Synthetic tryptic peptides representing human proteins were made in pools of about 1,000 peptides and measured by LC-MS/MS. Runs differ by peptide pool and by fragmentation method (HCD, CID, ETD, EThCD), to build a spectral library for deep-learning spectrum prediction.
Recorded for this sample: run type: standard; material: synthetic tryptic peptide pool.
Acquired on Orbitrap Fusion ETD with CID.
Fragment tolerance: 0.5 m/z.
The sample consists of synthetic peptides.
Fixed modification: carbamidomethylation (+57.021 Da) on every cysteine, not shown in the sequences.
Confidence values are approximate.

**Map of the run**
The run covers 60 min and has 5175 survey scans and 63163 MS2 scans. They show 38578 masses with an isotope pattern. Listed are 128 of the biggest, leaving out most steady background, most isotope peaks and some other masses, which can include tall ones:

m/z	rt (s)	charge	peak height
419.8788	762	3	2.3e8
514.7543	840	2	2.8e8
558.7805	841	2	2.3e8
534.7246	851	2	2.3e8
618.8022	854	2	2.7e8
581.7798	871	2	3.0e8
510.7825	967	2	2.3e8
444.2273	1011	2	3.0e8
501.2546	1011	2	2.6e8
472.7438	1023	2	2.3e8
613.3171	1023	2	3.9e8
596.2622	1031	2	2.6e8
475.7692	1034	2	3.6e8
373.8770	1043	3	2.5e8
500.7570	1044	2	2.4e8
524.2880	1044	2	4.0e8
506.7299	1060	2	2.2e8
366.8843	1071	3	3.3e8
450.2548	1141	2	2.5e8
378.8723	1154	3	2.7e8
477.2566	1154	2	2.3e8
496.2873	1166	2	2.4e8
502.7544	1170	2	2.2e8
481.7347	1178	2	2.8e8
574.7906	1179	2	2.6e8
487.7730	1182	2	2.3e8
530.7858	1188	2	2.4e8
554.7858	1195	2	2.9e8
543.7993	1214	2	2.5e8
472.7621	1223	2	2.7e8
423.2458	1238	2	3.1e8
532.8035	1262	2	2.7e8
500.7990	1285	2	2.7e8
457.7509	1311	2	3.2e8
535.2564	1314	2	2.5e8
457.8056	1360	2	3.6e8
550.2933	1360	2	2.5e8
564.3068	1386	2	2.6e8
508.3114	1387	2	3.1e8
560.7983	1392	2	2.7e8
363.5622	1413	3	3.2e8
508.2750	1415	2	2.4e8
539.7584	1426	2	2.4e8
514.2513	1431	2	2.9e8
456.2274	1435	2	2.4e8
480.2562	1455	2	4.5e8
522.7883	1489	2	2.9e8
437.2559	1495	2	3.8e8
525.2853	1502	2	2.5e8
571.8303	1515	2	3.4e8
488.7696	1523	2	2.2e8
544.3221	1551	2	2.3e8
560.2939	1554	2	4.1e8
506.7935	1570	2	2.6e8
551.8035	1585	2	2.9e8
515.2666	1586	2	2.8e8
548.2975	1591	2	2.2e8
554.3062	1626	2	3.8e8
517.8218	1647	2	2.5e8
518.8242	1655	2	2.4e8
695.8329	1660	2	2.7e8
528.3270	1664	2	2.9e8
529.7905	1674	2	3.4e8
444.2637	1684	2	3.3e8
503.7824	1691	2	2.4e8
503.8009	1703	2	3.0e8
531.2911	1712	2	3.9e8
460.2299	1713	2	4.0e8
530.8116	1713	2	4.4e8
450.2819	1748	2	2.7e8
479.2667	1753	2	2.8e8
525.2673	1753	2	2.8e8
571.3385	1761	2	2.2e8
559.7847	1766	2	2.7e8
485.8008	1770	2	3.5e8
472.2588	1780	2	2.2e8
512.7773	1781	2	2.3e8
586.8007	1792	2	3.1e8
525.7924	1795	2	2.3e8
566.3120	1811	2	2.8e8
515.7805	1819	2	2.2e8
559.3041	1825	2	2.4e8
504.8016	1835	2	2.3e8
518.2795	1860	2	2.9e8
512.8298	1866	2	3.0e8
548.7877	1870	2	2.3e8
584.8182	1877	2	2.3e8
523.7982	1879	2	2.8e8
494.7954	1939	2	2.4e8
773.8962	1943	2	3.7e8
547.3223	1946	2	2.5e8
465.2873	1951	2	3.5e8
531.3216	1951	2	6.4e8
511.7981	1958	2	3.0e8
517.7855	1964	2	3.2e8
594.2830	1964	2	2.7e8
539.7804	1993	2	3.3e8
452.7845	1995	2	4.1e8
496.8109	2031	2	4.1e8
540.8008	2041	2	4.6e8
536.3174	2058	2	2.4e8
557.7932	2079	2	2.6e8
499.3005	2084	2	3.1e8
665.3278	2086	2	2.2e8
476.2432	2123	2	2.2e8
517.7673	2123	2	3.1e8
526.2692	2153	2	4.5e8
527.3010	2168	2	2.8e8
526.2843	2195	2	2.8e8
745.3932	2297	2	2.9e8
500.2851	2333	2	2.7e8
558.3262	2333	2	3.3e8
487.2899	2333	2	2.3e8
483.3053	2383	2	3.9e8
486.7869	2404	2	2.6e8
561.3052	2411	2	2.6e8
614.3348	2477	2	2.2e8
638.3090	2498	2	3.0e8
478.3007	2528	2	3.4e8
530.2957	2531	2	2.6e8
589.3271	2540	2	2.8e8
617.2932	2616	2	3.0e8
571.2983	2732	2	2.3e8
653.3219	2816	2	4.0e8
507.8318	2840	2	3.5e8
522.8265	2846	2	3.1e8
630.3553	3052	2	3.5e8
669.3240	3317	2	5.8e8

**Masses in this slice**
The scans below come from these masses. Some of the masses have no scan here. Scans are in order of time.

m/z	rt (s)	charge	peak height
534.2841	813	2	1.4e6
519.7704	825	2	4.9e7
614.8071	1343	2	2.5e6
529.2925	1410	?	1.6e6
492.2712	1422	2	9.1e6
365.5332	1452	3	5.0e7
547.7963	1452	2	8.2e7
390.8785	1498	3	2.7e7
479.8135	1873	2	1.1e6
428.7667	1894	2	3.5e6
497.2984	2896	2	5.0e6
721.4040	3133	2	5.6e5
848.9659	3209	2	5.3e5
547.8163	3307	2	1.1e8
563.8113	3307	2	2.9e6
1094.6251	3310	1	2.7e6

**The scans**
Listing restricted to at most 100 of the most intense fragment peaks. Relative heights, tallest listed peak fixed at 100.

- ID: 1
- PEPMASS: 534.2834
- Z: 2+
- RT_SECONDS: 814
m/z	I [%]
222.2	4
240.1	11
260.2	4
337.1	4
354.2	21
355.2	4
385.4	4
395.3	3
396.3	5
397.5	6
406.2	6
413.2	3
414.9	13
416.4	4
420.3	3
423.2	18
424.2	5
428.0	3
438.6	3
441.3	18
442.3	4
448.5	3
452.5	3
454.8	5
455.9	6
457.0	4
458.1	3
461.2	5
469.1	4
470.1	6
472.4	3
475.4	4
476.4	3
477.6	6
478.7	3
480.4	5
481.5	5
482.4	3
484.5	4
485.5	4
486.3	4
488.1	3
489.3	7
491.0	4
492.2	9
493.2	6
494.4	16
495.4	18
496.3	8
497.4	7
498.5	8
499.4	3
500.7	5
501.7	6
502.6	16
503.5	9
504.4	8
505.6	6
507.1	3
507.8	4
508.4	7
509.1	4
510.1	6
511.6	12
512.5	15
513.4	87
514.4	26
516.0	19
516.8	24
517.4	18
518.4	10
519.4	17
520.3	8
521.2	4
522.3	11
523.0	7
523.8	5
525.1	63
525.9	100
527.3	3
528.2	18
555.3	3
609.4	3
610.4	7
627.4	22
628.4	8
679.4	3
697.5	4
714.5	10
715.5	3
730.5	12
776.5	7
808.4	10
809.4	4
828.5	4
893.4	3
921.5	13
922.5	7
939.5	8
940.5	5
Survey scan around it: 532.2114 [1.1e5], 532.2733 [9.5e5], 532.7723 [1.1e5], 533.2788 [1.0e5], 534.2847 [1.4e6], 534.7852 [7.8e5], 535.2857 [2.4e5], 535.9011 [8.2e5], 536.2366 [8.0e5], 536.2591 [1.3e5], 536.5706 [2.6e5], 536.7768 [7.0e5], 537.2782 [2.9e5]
Annotated peaks: 260.2: y2 +LK | 416.4: y3 +R | 513.4: y4 +P | 627.4: y5 +N | 714.5: y6 +S | 828.5: y7 +N | 414.9: y7++ | 240.1: b2 +[Gln->pyro-Glu]-QQ | 354.2: b3 +N | 441.3: b4 +S | 555.3: b5 +N | 808.4: b7 +PR | 921.5: b8 +L | 495.4: y4-H2O | 610.4: y5-NH3 | 222.2: b2-H2O | 337.1: b3-NH3 | 423.2: b4-H2O | 525.1: p-H2O++ | 355.2: b3 M+1 | 442.3: b4 M+1 | 514.4: y4 M+1 | 628.4: y5 M+1 | 715.5: y6 M+1 | 809.4: b7 M+1 | 922.5: b8 M+1
Call: [Gln->pyro-Glu]-QQNSNPRLK (very high, 99%)

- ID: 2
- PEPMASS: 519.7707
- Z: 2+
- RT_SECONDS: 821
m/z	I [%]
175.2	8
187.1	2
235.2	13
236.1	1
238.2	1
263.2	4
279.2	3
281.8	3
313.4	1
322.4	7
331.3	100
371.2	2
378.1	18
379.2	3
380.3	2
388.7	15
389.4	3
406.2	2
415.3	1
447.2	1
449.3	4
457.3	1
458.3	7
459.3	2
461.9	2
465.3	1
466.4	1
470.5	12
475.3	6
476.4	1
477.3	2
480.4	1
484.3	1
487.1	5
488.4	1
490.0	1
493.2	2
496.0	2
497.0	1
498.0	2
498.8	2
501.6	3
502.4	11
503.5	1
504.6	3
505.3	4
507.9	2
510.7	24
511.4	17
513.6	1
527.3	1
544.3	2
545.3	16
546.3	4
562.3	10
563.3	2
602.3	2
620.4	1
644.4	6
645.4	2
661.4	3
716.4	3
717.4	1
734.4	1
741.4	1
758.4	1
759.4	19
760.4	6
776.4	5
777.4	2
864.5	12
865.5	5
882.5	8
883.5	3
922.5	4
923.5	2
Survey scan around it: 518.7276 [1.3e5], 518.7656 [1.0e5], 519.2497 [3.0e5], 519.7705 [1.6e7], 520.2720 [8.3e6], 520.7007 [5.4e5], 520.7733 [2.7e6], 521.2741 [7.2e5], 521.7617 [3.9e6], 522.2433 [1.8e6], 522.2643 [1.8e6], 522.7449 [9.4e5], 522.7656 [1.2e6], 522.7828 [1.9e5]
Annotated peaks: 175.2: y1 +R | 475.3: y4 +SGR | 562.3: y5 +S | 281.8: y5++ | 661.4: y6 +V | 776.4: y7 +D | 388.7: y7++ | 470.5: y8++ +Y | 263.2: b2 +VY | 378.1: b3 +D | 477.3: b4 +V | 864.5: b8 | 371.2: y3-NH3 | 458.3: y4-NH3 | 545.3: y5-NH3 | 644.4: y6-NH3 | 759.4: y7-NH3 | 922.5: y8-NH3 | 235.2: a2 | 449.3: a4 | 331.3: y2 or y6++ | 510.7: p-H2O++ | 379.2: b3 M+1 | 476.4: y4 M+1 | 563.3: y5 M+1 | 645.4: y6-NH3 M+1 | 760.4: y7-NH3 M+1 | 777.4: y7 M+1 | 865.5: b8 M+1 | 923.5: y8-NH3 M+1
Call: VYDVSSGRR (very high, 99%)

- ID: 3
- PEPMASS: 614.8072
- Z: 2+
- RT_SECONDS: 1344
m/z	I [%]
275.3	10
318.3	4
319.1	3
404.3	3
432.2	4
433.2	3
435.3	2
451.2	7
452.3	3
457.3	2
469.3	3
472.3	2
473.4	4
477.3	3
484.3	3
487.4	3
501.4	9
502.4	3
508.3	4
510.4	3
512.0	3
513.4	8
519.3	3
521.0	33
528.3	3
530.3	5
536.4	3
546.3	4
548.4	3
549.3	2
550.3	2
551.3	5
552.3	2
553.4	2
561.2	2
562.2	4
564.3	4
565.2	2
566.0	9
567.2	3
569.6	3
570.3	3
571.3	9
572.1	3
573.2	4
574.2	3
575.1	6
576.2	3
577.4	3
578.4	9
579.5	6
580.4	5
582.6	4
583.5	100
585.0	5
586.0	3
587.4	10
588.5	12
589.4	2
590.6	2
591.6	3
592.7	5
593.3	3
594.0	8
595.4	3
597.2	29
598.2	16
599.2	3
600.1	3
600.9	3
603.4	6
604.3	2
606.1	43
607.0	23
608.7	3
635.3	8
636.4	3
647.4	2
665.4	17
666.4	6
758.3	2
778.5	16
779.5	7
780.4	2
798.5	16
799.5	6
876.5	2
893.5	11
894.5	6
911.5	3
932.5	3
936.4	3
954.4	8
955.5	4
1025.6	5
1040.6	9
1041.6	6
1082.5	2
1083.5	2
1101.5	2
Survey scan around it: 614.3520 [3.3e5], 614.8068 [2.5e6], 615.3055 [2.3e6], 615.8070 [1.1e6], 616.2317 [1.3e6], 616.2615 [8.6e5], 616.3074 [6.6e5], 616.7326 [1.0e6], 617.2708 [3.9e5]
Annotated peaks: 275.3: y2 +KK | 477.3: y4 +SD | 578.4: y5 +T | 665.4: y6 +S | 778.5: y7 +L | 893.5: y8 +D | 1040.6: y9 +F | 521.0: y9++ | 571.3: y10++ +T | 451.2: b4 | 564.3: b5 +L | 954.4: b9 | 1082.5: b10 +K | 876.5: y8-NH3 | 318.3: b3-H2O | 546.3: b5-H2O | 936.4: b9-H2O | 606.1: p-H2O++ | 452.3: b4 M+1 | 666.4: y6 M+1 | 779.5: y7 M+1 | 894.5: y8 M+1 | 955.5: b9 M+1 | 1041.6: y9 M+1
Call: STFDLSTSDKK (very high, 99%)

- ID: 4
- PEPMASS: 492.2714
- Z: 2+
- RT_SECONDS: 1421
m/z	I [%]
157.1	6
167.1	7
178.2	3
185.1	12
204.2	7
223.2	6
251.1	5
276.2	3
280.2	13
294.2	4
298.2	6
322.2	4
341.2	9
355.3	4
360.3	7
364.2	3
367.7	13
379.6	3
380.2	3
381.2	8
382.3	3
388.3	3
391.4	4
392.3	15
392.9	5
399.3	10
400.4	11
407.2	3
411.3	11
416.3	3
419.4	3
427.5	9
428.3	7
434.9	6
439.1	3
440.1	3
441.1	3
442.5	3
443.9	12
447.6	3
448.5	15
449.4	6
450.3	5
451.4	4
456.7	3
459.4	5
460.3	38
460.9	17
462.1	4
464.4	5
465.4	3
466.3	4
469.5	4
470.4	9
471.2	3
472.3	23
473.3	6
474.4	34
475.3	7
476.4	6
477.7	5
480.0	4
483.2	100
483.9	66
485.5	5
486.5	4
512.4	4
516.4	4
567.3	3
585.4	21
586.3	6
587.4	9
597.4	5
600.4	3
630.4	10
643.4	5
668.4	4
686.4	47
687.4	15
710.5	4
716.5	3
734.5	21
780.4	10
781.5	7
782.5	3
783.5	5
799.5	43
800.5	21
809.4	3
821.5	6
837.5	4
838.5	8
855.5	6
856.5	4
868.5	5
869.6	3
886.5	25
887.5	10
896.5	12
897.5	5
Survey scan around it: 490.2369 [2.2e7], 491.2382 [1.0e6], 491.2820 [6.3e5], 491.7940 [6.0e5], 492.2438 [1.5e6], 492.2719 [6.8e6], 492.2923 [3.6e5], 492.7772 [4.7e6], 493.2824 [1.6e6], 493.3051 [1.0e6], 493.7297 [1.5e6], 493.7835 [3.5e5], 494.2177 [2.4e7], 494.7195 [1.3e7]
Annotated peaks: 204.2: y2 +GK | 341.2: y3 +H | 472.3: y4 +M | 585.4: y5 +I | 686.4: y6 +T | 799.5: y7 +L | 400.4: y7++ | 886.5: y8 +S | 443.9: y8++ | 185.1: b2 +PS | 298.2: b3 +L | 399.3: b4 +T | 512.4: b5 +I | 643.4: b6 +M | 780.4: b7 +H | 837.5: b8 +G | 668.4: y6-H2O | 868.5: y8-H2O | 167.1: b2-H2O | 280.2: b3-H2O | 381.2: b4-H2O | 157.1: a2 | 483.2: p-H2O++ | 382.3: b4-H2O M+1 | 473.3: y4 M+1 | 586.3: y5 M+1 | 687.4: y6 M+1 | 800.5: y7 M+1 | 869.6: y8-H2O M+1 | 887.5: y8 M+1
Call: PSLTIMHGK (very high, 99%)

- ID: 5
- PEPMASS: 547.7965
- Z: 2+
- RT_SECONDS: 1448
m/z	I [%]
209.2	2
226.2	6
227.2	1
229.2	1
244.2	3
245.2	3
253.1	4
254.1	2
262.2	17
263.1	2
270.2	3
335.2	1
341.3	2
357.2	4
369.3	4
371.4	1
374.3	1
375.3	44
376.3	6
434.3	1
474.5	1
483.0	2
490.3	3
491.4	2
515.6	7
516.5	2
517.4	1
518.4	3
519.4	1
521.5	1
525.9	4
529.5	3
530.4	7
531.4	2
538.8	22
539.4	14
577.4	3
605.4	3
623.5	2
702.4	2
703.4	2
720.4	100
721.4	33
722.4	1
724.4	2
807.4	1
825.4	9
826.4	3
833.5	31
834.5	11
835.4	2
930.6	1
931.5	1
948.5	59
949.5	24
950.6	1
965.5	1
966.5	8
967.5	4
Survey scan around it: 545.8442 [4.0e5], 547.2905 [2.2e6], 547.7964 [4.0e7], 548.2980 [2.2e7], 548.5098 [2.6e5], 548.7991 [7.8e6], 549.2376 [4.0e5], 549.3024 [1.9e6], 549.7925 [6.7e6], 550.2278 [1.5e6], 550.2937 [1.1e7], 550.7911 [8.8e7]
Annotated peaks: 262.2: y2 +DK | 375.3: y3 +I | 825.4: y7 | 270.2: b2 +LR | 518.4: b4 +TF | 605.4: b5 +S | 720.4: b6 +D | 833.5: b7 +I | 948.5: b8 +D | 244.2: y2-H2O | 357.2: y3-H2O | 253.1: b2-NH3 | 702.4: b6-H2O | 538.8: p-H2O++ | 376.3: y3 M+1 | 519.4: b4 M+1 | 721.4: b6 M+1 | 826.4: y7 M+1 | 834.5: b7 M+1 | 949.5: b8 M+1
Call: LRTFSDIDK (very high, 99%)

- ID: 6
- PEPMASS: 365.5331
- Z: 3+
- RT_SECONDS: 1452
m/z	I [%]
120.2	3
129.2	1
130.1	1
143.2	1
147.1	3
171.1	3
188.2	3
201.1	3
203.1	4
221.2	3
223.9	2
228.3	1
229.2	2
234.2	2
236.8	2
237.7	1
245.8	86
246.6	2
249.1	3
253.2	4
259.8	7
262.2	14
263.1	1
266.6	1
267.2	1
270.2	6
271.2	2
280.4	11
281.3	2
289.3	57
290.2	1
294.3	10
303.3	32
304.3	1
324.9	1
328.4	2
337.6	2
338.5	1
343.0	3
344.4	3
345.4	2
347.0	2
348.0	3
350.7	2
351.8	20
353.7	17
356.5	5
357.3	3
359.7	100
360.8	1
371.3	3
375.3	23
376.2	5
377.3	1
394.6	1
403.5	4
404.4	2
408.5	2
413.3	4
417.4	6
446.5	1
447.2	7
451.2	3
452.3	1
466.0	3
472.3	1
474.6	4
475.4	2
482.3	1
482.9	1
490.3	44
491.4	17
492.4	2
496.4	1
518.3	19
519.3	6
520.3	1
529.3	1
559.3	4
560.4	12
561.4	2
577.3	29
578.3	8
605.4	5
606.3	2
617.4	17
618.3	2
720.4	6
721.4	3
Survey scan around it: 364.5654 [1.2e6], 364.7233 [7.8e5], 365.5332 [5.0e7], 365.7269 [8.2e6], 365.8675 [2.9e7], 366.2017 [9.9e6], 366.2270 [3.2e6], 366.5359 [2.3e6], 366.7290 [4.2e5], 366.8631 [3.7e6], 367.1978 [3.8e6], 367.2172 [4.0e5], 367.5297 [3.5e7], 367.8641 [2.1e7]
Same neutral mass as scan 5, in a different charge state and at about the same time. Recurring here: scan 5's b2, b4, b5, b6, y2 and y3.
Annotated peaks: 147.1: y1 +K | 262.2: y2 +D | 375.3: y3 +I | 490.3: y4 +D | 245.8: y4++ | 577.3: y5 +S | 289.3: y5++ | 413.3: y7++ +TF | 270.2: b2 +LR | 371.3: b3 +T | 518.3: b4 +F | 259.8: b4++ | 605.4: b5 +S | 303.3: b5++ | 720.4: b6 +D | 417.4: b7++ +I | 560.4: y5-NH3 | 280.4: y5-H2O++ | 353.7: y6-H2O++ | 253.2: b2-NH3 | 294.3: b5-H2O++ | 351.8: b6-H2O++ | 359.7: p-H2O+++ | 120.2: immonium F | 376.2: y3 M+1 | 519.3: b4 M+1 | 561.4: y5-NH3 M+1 | 578.3: y5 M+1 | 606.3: b5 M+1 | 721.4: b6 M+1
Call: LRTFSDIDK (very high, 99%)

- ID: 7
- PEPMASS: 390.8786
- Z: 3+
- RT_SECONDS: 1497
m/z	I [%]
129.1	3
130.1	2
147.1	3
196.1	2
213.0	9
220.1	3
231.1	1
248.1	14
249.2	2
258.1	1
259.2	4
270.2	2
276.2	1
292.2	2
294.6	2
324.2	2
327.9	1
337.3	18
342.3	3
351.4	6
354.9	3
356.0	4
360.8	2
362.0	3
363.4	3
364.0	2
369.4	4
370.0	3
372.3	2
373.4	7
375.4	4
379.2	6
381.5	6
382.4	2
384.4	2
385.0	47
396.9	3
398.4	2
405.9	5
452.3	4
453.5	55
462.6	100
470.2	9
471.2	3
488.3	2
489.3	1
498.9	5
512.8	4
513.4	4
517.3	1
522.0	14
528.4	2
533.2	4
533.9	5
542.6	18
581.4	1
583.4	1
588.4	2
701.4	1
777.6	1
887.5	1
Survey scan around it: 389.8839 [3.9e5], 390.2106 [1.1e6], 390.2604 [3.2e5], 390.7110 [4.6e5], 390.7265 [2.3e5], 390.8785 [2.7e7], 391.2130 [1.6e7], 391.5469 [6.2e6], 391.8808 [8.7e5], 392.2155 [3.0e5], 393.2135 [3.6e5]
Annotated peaks: 147.1: y1 +K | 470.2: y3 +WH | 292.2: y4++ +L | 405.9: y6++ +RA | 462.6: y7++ +L | 542.6: y8++ +C | 248.1: b2 +SC | 259.2: b4++ +LR | 588.4: b5 +A | 294.6: b5++ | 351.4: b6++ +L | 512.8: b8++ +WH | 129.1: y1-H2O | 452.3: y3-H2O | 220.1: a2 | 385.0: p-H2O+++ | 471.2: y3 M+1
Call: SCLRALWHK (very high, 99%)

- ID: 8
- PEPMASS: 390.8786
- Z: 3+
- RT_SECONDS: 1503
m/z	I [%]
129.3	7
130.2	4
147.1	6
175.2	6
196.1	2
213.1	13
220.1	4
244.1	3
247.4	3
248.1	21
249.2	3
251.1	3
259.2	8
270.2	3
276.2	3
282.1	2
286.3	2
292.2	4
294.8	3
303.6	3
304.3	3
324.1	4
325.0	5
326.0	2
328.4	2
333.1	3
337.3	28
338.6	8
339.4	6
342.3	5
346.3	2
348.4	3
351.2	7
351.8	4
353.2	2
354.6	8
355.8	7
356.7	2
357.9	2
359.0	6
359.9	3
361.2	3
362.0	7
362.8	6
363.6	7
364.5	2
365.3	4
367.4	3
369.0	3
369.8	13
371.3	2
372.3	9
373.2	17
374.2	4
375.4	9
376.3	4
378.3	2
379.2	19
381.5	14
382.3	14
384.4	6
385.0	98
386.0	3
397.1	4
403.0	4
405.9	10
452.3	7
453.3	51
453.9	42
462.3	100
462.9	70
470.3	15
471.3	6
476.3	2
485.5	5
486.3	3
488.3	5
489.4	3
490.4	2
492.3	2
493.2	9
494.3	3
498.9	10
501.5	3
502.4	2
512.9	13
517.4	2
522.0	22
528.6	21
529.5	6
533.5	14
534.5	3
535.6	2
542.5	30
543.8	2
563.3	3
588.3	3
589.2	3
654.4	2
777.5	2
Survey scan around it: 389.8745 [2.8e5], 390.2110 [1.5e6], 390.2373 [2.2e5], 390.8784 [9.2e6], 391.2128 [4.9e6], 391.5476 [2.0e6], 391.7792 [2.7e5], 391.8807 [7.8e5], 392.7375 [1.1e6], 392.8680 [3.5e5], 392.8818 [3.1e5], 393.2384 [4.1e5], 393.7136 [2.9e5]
Same precursor as scan 7 and at about the same time. The peaks in common include scan 7's b2, b5, b8++, y1, y3, y6++, y7++ and y8++.
Annotated peaks: 147.1: y1 +K | 470.3: y3 +WH | 654.4: y5 +AL | 405.9: y6++ +R | 462.3: y7++ +L | 542.5: y8++ +C | 248.1: b2 +SC | 361.2: b3 +L | 588.3: b5 +RA | 512.9: b8++ +LWH | 453.3: y3-NH3 or y7-H2O++ | 385.0: p-H2O+++ | 471.3: y3 M+1
Call: SCLRALWHK (very high, 99%)

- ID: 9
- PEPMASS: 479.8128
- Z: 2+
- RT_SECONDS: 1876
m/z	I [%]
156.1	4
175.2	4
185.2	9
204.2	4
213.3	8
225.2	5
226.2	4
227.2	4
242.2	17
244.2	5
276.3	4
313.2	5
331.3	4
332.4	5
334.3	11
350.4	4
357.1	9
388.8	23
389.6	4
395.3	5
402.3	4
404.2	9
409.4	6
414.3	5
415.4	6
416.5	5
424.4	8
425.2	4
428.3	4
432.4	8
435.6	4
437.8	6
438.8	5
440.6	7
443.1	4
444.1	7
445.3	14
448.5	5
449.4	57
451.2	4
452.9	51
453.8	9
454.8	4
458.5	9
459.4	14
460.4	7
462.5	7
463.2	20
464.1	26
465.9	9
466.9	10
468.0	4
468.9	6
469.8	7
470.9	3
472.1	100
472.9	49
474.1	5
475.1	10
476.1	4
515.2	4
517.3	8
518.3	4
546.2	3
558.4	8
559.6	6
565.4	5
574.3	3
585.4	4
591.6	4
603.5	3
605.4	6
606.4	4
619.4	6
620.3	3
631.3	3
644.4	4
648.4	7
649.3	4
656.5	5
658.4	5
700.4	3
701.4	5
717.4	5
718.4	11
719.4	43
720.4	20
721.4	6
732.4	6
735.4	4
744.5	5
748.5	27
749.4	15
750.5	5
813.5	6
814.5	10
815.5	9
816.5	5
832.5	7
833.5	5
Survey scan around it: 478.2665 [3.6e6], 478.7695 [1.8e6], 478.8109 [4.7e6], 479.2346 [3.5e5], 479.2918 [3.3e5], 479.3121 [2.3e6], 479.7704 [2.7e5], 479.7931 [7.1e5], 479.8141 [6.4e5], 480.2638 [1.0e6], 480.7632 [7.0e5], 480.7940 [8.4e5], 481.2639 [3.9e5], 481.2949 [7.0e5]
Annotated peaks: nothing assigned
Call: no confident match

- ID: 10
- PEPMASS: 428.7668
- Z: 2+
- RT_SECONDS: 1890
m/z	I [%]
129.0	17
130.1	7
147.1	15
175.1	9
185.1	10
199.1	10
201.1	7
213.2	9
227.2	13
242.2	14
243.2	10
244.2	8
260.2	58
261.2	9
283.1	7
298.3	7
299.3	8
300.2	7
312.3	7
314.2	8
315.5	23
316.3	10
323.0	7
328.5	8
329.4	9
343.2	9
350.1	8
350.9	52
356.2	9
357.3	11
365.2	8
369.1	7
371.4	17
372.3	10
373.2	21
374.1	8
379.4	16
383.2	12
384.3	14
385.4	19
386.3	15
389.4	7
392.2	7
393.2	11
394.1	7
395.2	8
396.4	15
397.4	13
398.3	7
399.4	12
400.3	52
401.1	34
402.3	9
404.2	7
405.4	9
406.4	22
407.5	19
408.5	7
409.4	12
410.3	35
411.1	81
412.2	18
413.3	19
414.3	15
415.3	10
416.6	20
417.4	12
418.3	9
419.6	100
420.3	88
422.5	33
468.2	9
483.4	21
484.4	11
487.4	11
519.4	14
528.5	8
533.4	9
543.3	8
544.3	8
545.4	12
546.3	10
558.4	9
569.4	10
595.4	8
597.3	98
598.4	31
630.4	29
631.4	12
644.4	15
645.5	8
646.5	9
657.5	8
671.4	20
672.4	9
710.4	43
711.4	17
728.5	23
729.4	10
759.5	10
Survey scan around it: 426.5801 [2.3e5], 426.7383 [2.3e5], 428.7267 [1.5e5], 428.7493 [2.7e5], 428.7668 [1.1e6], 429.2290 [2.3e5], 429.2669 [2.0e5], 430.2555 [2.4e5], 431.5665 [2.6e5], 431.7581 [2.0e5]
Annotated peaks: nothing assigned
Call: unknown

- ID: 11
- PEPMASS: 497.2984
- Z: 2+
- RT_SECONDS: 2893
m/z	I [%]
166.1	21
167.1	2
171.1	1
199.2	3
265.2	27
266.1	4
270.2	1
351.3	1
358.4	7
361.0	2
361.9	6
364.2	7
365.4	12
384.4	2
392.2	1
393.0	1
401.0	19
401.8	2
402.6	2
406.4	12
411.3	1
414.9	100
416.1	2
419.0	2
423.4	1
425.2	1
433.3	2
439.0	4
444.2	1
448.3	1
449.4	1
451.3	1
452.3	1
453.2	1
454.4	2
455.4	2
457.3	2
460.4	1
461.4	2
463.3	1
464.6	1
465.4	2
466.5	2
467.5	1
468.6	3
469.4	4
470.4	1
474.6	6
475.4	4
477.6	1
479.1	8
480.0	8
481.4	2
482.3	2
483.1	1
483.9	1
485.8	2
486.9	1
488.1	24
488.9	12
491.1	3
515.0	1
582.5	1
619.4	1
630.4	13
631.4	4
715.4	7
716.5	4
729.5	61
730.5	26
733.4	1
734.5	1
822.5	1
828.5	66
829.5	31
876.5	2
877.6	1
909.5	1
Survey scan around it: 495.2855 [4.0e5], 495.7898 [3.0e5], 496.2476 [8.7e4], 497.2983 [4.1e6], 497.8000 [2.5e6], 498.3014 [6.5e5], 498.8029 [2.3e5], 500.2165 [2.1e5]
Annotated peaks: 166.1: y1 +F | 265.2: y2 +V | 364.2: y3 +V | 384.4: b3 +IRN | 630.4: b5 +FV | 729.5: b6 +V | 365.4: b6++ | 828.5: b7 +V | 414.9: b7++ | 488.1: p-H2O++ | 631.4: b5 M+1 | 730.5: b6 M+1 | 829.5: b7 M+1
Call: IRNFVVVF (very high, 99%)

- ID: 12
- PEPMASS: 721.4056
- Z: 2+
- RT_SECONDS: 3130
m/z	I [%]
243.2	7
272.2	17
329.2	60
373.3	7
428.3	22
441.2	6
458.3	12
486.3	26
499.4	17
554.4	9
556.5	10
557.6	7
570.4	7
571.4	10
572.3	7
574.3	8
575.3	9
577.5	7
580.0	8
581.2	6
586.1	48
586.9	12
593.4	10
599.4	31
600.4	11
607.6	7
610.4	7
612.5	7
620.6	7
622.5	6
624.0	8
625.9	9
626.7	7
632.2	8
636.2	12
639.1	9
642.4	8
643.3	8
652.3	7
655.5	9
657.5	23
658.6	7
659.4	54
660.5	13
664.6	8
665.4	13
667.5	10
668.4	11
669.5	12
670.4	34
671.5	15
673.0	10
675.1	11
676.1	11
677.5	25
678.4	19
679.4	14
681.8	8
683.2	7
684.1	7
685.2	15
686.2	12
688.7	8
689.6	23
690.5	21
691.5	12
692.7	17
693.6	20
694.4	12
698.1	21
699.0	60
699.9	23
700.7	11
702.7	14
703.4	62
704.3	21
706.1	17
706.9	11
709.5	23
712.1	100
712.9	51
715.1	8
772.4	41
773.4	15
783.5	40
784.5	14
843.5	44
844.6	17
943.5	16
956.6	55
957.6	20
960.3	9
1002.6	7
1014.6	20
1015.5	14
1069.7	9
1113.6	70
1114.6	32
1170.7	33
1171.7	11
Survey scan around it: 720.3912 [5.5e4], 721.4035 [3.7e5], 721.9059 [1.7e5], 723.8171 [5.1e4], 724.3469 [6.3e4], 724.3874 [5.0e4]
Annotated peaks: 272.2: y2 +PR | 329.2: y3 +G | 428.3: y4 +V | 499.4: y5 +A | 659.4: y6 +C | 772.4: y7 +L | 843.5: y8 +A | 956.6: y9 +L | 1069.7: y10 +I | 657.5: y12++ +PF | 373.3: b4 | 486.3: b5 +I | 599.4: b6 +L | 670.4: b7 +A | 783.5: b8 +L | 943.5: b9 +C | 1014.6: b10 +A | 1113.6: b11 +V | 1170.7: b12 +G | 458.3: a5 | 571.4: a6 | 712.1: p-H2O++ | 600.4: b6 M+1 | 660.5: y6 M+1 | 671.5: b7 M+1 | 773.4: y7 M+1 | 784.5: b8 M+1 | 844.6: y8 M+1 | 957.6: y9 M+1 | 1015.5: b10 M+1 | 1114.6: b11 M+1 | 1171.7: b12 M+1
Call: AGPFILALCAVGPR (very high, 99%)

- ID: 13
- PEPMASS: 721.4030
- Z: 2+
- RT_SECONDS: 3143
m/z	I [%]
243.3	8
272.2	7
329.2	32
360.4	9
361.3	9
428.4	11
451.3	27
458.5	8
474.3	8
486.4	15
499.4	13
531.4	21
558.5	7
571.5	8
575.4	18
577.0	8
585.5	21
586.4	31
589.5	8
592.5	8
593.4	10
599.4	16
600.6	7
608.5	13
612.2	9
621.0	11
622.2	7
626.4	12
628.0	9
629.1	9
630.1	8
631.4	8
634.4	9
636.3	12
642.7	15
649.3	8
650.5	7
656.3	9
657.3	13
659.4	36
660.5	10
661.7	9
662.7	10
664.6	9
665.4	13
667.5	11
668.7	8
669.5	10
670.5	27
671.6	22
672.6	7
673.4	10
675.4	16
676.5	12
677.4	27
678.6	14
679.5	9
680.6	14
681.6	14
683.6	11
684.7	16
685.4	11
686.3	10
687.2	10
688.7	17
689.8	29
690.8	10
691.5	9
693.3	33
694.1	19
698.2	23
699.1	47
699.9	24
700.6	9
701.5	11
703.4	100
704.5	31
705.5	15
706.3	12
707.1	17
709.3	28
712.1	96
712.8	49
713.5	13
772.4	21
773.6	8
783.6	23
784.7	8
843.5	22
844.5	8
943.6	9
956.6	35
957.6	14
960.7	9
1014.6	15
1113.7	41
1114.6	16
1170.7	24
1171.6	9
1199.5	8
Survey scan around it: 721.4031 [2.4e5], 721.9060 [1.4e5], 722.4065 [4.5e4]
Same precursor as scan 12 and at about the same time. Shared peaks include scan 12's y2, y3, y4, y5, y6, y7, y8 and y9.
Annotated peaks: 272.2: y2 +PR | 329.2: y3 +G | 428.4: y4 +V | 499.4: y5 +A | 659.4: y6 +C | 772.4: y7 +L | 843.5: y8 +A | 956.6: y9 +L | 486.4: b5 | 599.4: b6 +L | 670.5: b7 +A | 783.6: b8 +L | 943.6: b9 +C | 1014.6: b10 +A | 1113.7: b11 +V | 1170.7: b12 +G | 571.5: a6 | 712.1: p-H2O++ | 600.6: b6 M+1 | 660.5: y6 M+1 | 773.6: y7 M+1 | 784.7: b8 M+1 | 844.5: y8 M+1 | 957.6: y9 M+1 | 1114.6: b11 M+1 | 1171.6: b12 M+1
Call: AGPFILALCAVGPR (very high, 99%)

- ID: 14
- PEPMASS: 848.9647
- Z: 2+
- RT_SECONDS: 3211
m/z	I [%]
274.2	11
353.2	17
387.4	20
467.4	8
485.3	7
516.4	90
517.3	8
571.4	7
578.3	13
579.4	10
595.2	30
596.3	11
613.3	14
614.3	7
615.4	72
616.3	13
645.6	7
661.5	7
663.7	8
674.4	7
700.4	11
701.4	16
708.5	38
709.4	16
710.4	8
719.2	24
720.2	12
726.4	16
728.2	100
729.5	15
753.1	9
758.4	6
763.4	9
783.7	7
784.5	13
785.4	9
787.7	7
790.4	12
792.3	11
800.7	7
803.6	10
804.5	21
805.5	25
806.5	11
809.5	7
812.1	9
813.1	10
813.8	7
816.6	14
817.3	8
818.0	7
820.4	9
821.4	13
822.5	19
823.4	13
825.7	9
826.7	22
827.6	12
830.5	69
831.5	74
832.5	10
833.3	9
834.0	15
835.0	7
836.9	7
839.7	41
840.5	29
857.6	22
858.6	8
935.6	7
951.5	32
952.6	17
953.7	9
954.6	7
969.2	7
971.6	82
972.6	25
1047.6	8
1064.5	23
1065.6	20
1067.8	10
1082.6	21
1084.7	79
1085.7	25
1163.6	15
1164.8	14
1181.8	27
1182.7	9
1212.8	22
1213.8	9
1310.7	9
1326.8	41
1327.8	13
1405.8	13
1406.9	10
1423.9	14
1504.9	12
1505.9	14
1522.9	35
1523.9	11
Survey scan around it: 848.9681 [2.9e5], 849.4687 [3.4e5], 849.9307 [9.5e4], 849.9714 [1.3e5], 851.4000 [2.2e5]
Annotated peaks: 274.2: y2 +VR | 387.4: y3 +L | 516.4: y4 +E | 615.4: y5 +V | 857.6: y7 +EI | 971.6: y8 +N | 1084.7: y9 +L | 1212.8: y10 +Q | 1326.8: y11 +N | 728.2: y12++ +Q | 784.5: y13++ +L | 485.3: b4 | 613.3: b5 +Q | 726.4: b6 +L | 1082.6: b9 +NEI | 1181.8: b10 +V | 1310.7: b11 +E | 1423.9: b12 +L | 1522.9: b13 +V | 353.2: b3-H2O | 708.5: b6-H2O | 822.5: b7-H2O | 951.5: b8-H2O | 1064.5: b9-H2O | 1163.6: b10-H2O | 1405.8: b12-H2O | 1504.9: b13-H2O | 1505.9: b13-NH3 | 839.7: p-H2O++ | 517.3: y4 M+1 | 614.3: b5 M+1 | 616.3: y5 M+1 | 858.6: y7 M+1 | 952.6: b8-H2O M+1 | 972.6: y8 M+1 | 1085.7: y9 M+1 | 1164.8: b10-H2O M+1 | 1182.7: b10 M+1 | 1213.8: y10 M+1 | 1327.8: y11 M+1 | 1406.9: b12-H2O M+1 | 1523.9: b13 M+1
Call: ELQNQLNEIVELVR (very high, 99%)

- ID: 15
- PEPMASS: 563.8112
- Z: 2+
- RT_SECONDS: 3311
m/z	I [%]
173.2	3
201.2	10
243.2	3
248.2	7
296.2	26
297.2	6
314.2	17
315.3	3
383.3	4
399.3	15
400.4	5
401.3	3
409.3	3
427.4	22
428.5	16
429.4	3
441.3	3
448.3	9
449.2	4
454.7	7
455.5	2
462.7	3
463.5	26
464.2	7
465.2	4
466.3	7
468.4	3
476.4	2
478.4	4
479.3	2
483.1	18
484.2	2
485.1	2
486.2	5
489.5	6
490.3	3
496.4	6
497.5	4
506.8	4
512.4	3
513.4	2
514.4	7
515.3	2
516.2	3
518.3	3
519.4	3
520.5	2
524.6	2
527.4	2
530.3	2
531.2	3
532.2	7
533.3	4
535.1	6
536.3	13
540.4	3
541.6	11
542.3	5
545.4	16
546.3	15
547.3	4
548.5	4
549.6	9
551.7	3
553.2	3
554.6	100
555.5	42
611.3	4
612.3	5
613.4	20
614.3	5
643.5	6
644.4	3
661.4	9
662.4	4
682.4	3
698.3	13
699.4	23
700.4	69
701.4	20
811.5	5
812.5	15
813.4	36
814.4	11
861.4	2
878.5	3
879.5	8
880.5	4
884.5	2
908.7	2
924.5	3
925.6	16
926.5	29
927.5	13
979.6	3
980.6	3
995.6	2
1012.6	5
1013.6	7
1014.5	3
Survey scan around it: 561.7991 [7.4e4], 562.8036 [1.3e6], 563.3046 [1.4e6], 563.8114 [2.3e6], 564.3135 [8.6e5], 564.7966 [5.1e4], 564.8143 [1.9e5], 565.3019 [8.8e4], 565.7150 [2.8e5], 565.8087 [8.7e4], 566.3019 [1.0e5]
Annotated peaks: 248.2: y2 +TK | 466.3: y3 +W[Dioxidation] | 613.4: y4 +F | 700.4: y5 +S | 813.4: y6 +L | 926.5: y7 +L | 1013.6: y8 +S | 201.2: b2 +LS | 314.2: b3 +L | 427.4: b4 +L | 514.4: b5 +S | 661.4: b6 +F | 879.5: b7 +W[Dioxidation] | 980.6: b8 +T | 448.3: y3-H2O | 682.4: y5-H2O | 995.6: y8-H2O | 296.2: b3-H2O | 409.3: b4-H2O | 496.4: b5-H2O | 643.5: b6-H2O | 861.4: b7-H2O | 173.2: a2 | 399.3: a4 | 554.6: p-H2O++ | 515.3: b5 M+1 | 614.3: y4 M+1 | 644.4: b6-H2O M+1 | 662.4: b6 M+1 | 701.4: y5 M+1 | 814.4: y6 M+1 | 880.5: b7 M+1 | 927.5: y7 M+1 | 1014.5: y8 M+1
Call: LSLLSFW[Dioxidation]TK (high, 90%)

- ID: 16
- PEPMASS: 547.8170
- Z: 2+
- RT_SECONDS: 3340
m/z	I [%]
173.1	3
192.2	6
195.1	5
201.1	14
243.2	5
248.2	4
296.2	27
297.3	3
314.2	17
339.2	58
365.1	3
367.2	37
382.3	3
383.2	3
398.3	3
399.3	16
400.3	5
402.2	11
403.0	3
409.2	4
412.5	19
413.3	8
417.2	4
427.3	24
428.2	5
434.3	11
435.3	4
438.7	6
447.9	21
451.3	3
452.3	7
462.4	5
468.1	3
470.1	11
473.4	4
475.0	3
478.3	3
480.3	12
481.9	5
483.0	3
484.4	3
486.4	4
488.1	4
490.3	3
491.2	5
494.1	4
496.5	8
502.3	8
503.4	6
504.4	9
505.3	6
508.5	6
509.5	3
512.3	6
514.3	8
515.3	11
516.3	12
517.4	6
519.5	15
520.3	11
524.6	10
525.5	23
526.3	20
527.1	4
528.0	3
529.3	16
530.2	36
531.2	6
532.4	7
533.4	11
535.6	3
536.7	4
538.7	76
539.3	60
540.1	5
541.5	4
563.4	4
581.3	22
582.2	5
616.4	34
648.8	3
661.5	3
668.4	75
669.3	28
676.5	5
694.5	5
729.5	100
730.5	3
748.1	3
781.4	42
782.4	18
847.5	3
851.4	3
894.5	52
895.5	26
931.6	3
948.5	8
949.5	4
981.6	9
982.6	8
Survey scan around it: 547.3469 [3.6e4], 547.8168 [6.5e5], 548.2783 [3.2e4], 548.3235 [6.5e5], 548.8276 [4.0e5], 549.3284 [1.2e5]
Relative to scan 15, this peptide measures about 31.99 Da lighter. The peaks in common include scan 15's b2, b3, b4, b5, b6 and y2. Moved by the same mass: scan 15's b7 to 847.5, b8 to 948.5, y3 to 434.3, y4 to 581.3, y5 to 668.4.
Annotated peaks: 248.2: y2 +TK | 434.3: y3 +W | 581.3: y4 +F | 668.4: y5 +S | 781.4: y6 +L | 894.5: y7 +L | 447.9: y7++ | 981.6: y8 +S | 201.1: b2 +LS | 314.2: b3 +L | 427.3: b4 +L | 514.3: b5 +S | 661.5: b6 +F | 847.5: b7 +W | 948.5: b8 +T | 417.2: y3-NH3 | 296.2: b3-H2O | 409.2: b4-H2O | 173.1: a2 | 399.3: a4 | 486.4: a5 | 538.7: p-H2O++ | 428.2: b4 M+1 | 435.3: y3 M+1 | 582.2: y4 M+1 | 669.3: y5 M+1 | 782.4: y6 M+1 | 895.5: y7 M+1 | 949.5: b8 M+1
Call: LSLLSFWTK (very high, 99%)

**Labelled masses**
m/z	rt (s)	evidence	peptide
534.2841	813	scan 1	[Gln->pyro-Glu]-QQNSNPRLK
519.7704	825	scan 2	VYDVSSGRR
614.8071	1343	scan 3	STFDLSTSDKK
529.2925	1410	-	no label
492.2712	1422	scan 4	PSLTIMHGK
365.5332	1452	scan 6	LRTFSDIDK
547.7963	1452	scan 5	LRTFSDIDK
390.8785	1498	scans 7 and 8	SCLRALWHK
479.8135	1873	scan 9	no label
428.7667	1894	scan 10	no label
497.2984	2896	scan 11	IRNFVVVF
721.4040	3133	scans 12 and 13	AGPFILALCAVGPR
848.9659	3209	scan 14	ELQNQLNEIVELVR
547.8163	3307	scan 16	LSLLSFWTK
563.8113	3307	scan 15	LSLLSFW[Dioxidation]TK
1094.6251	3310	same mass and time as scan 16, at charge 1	LSLLSFWTK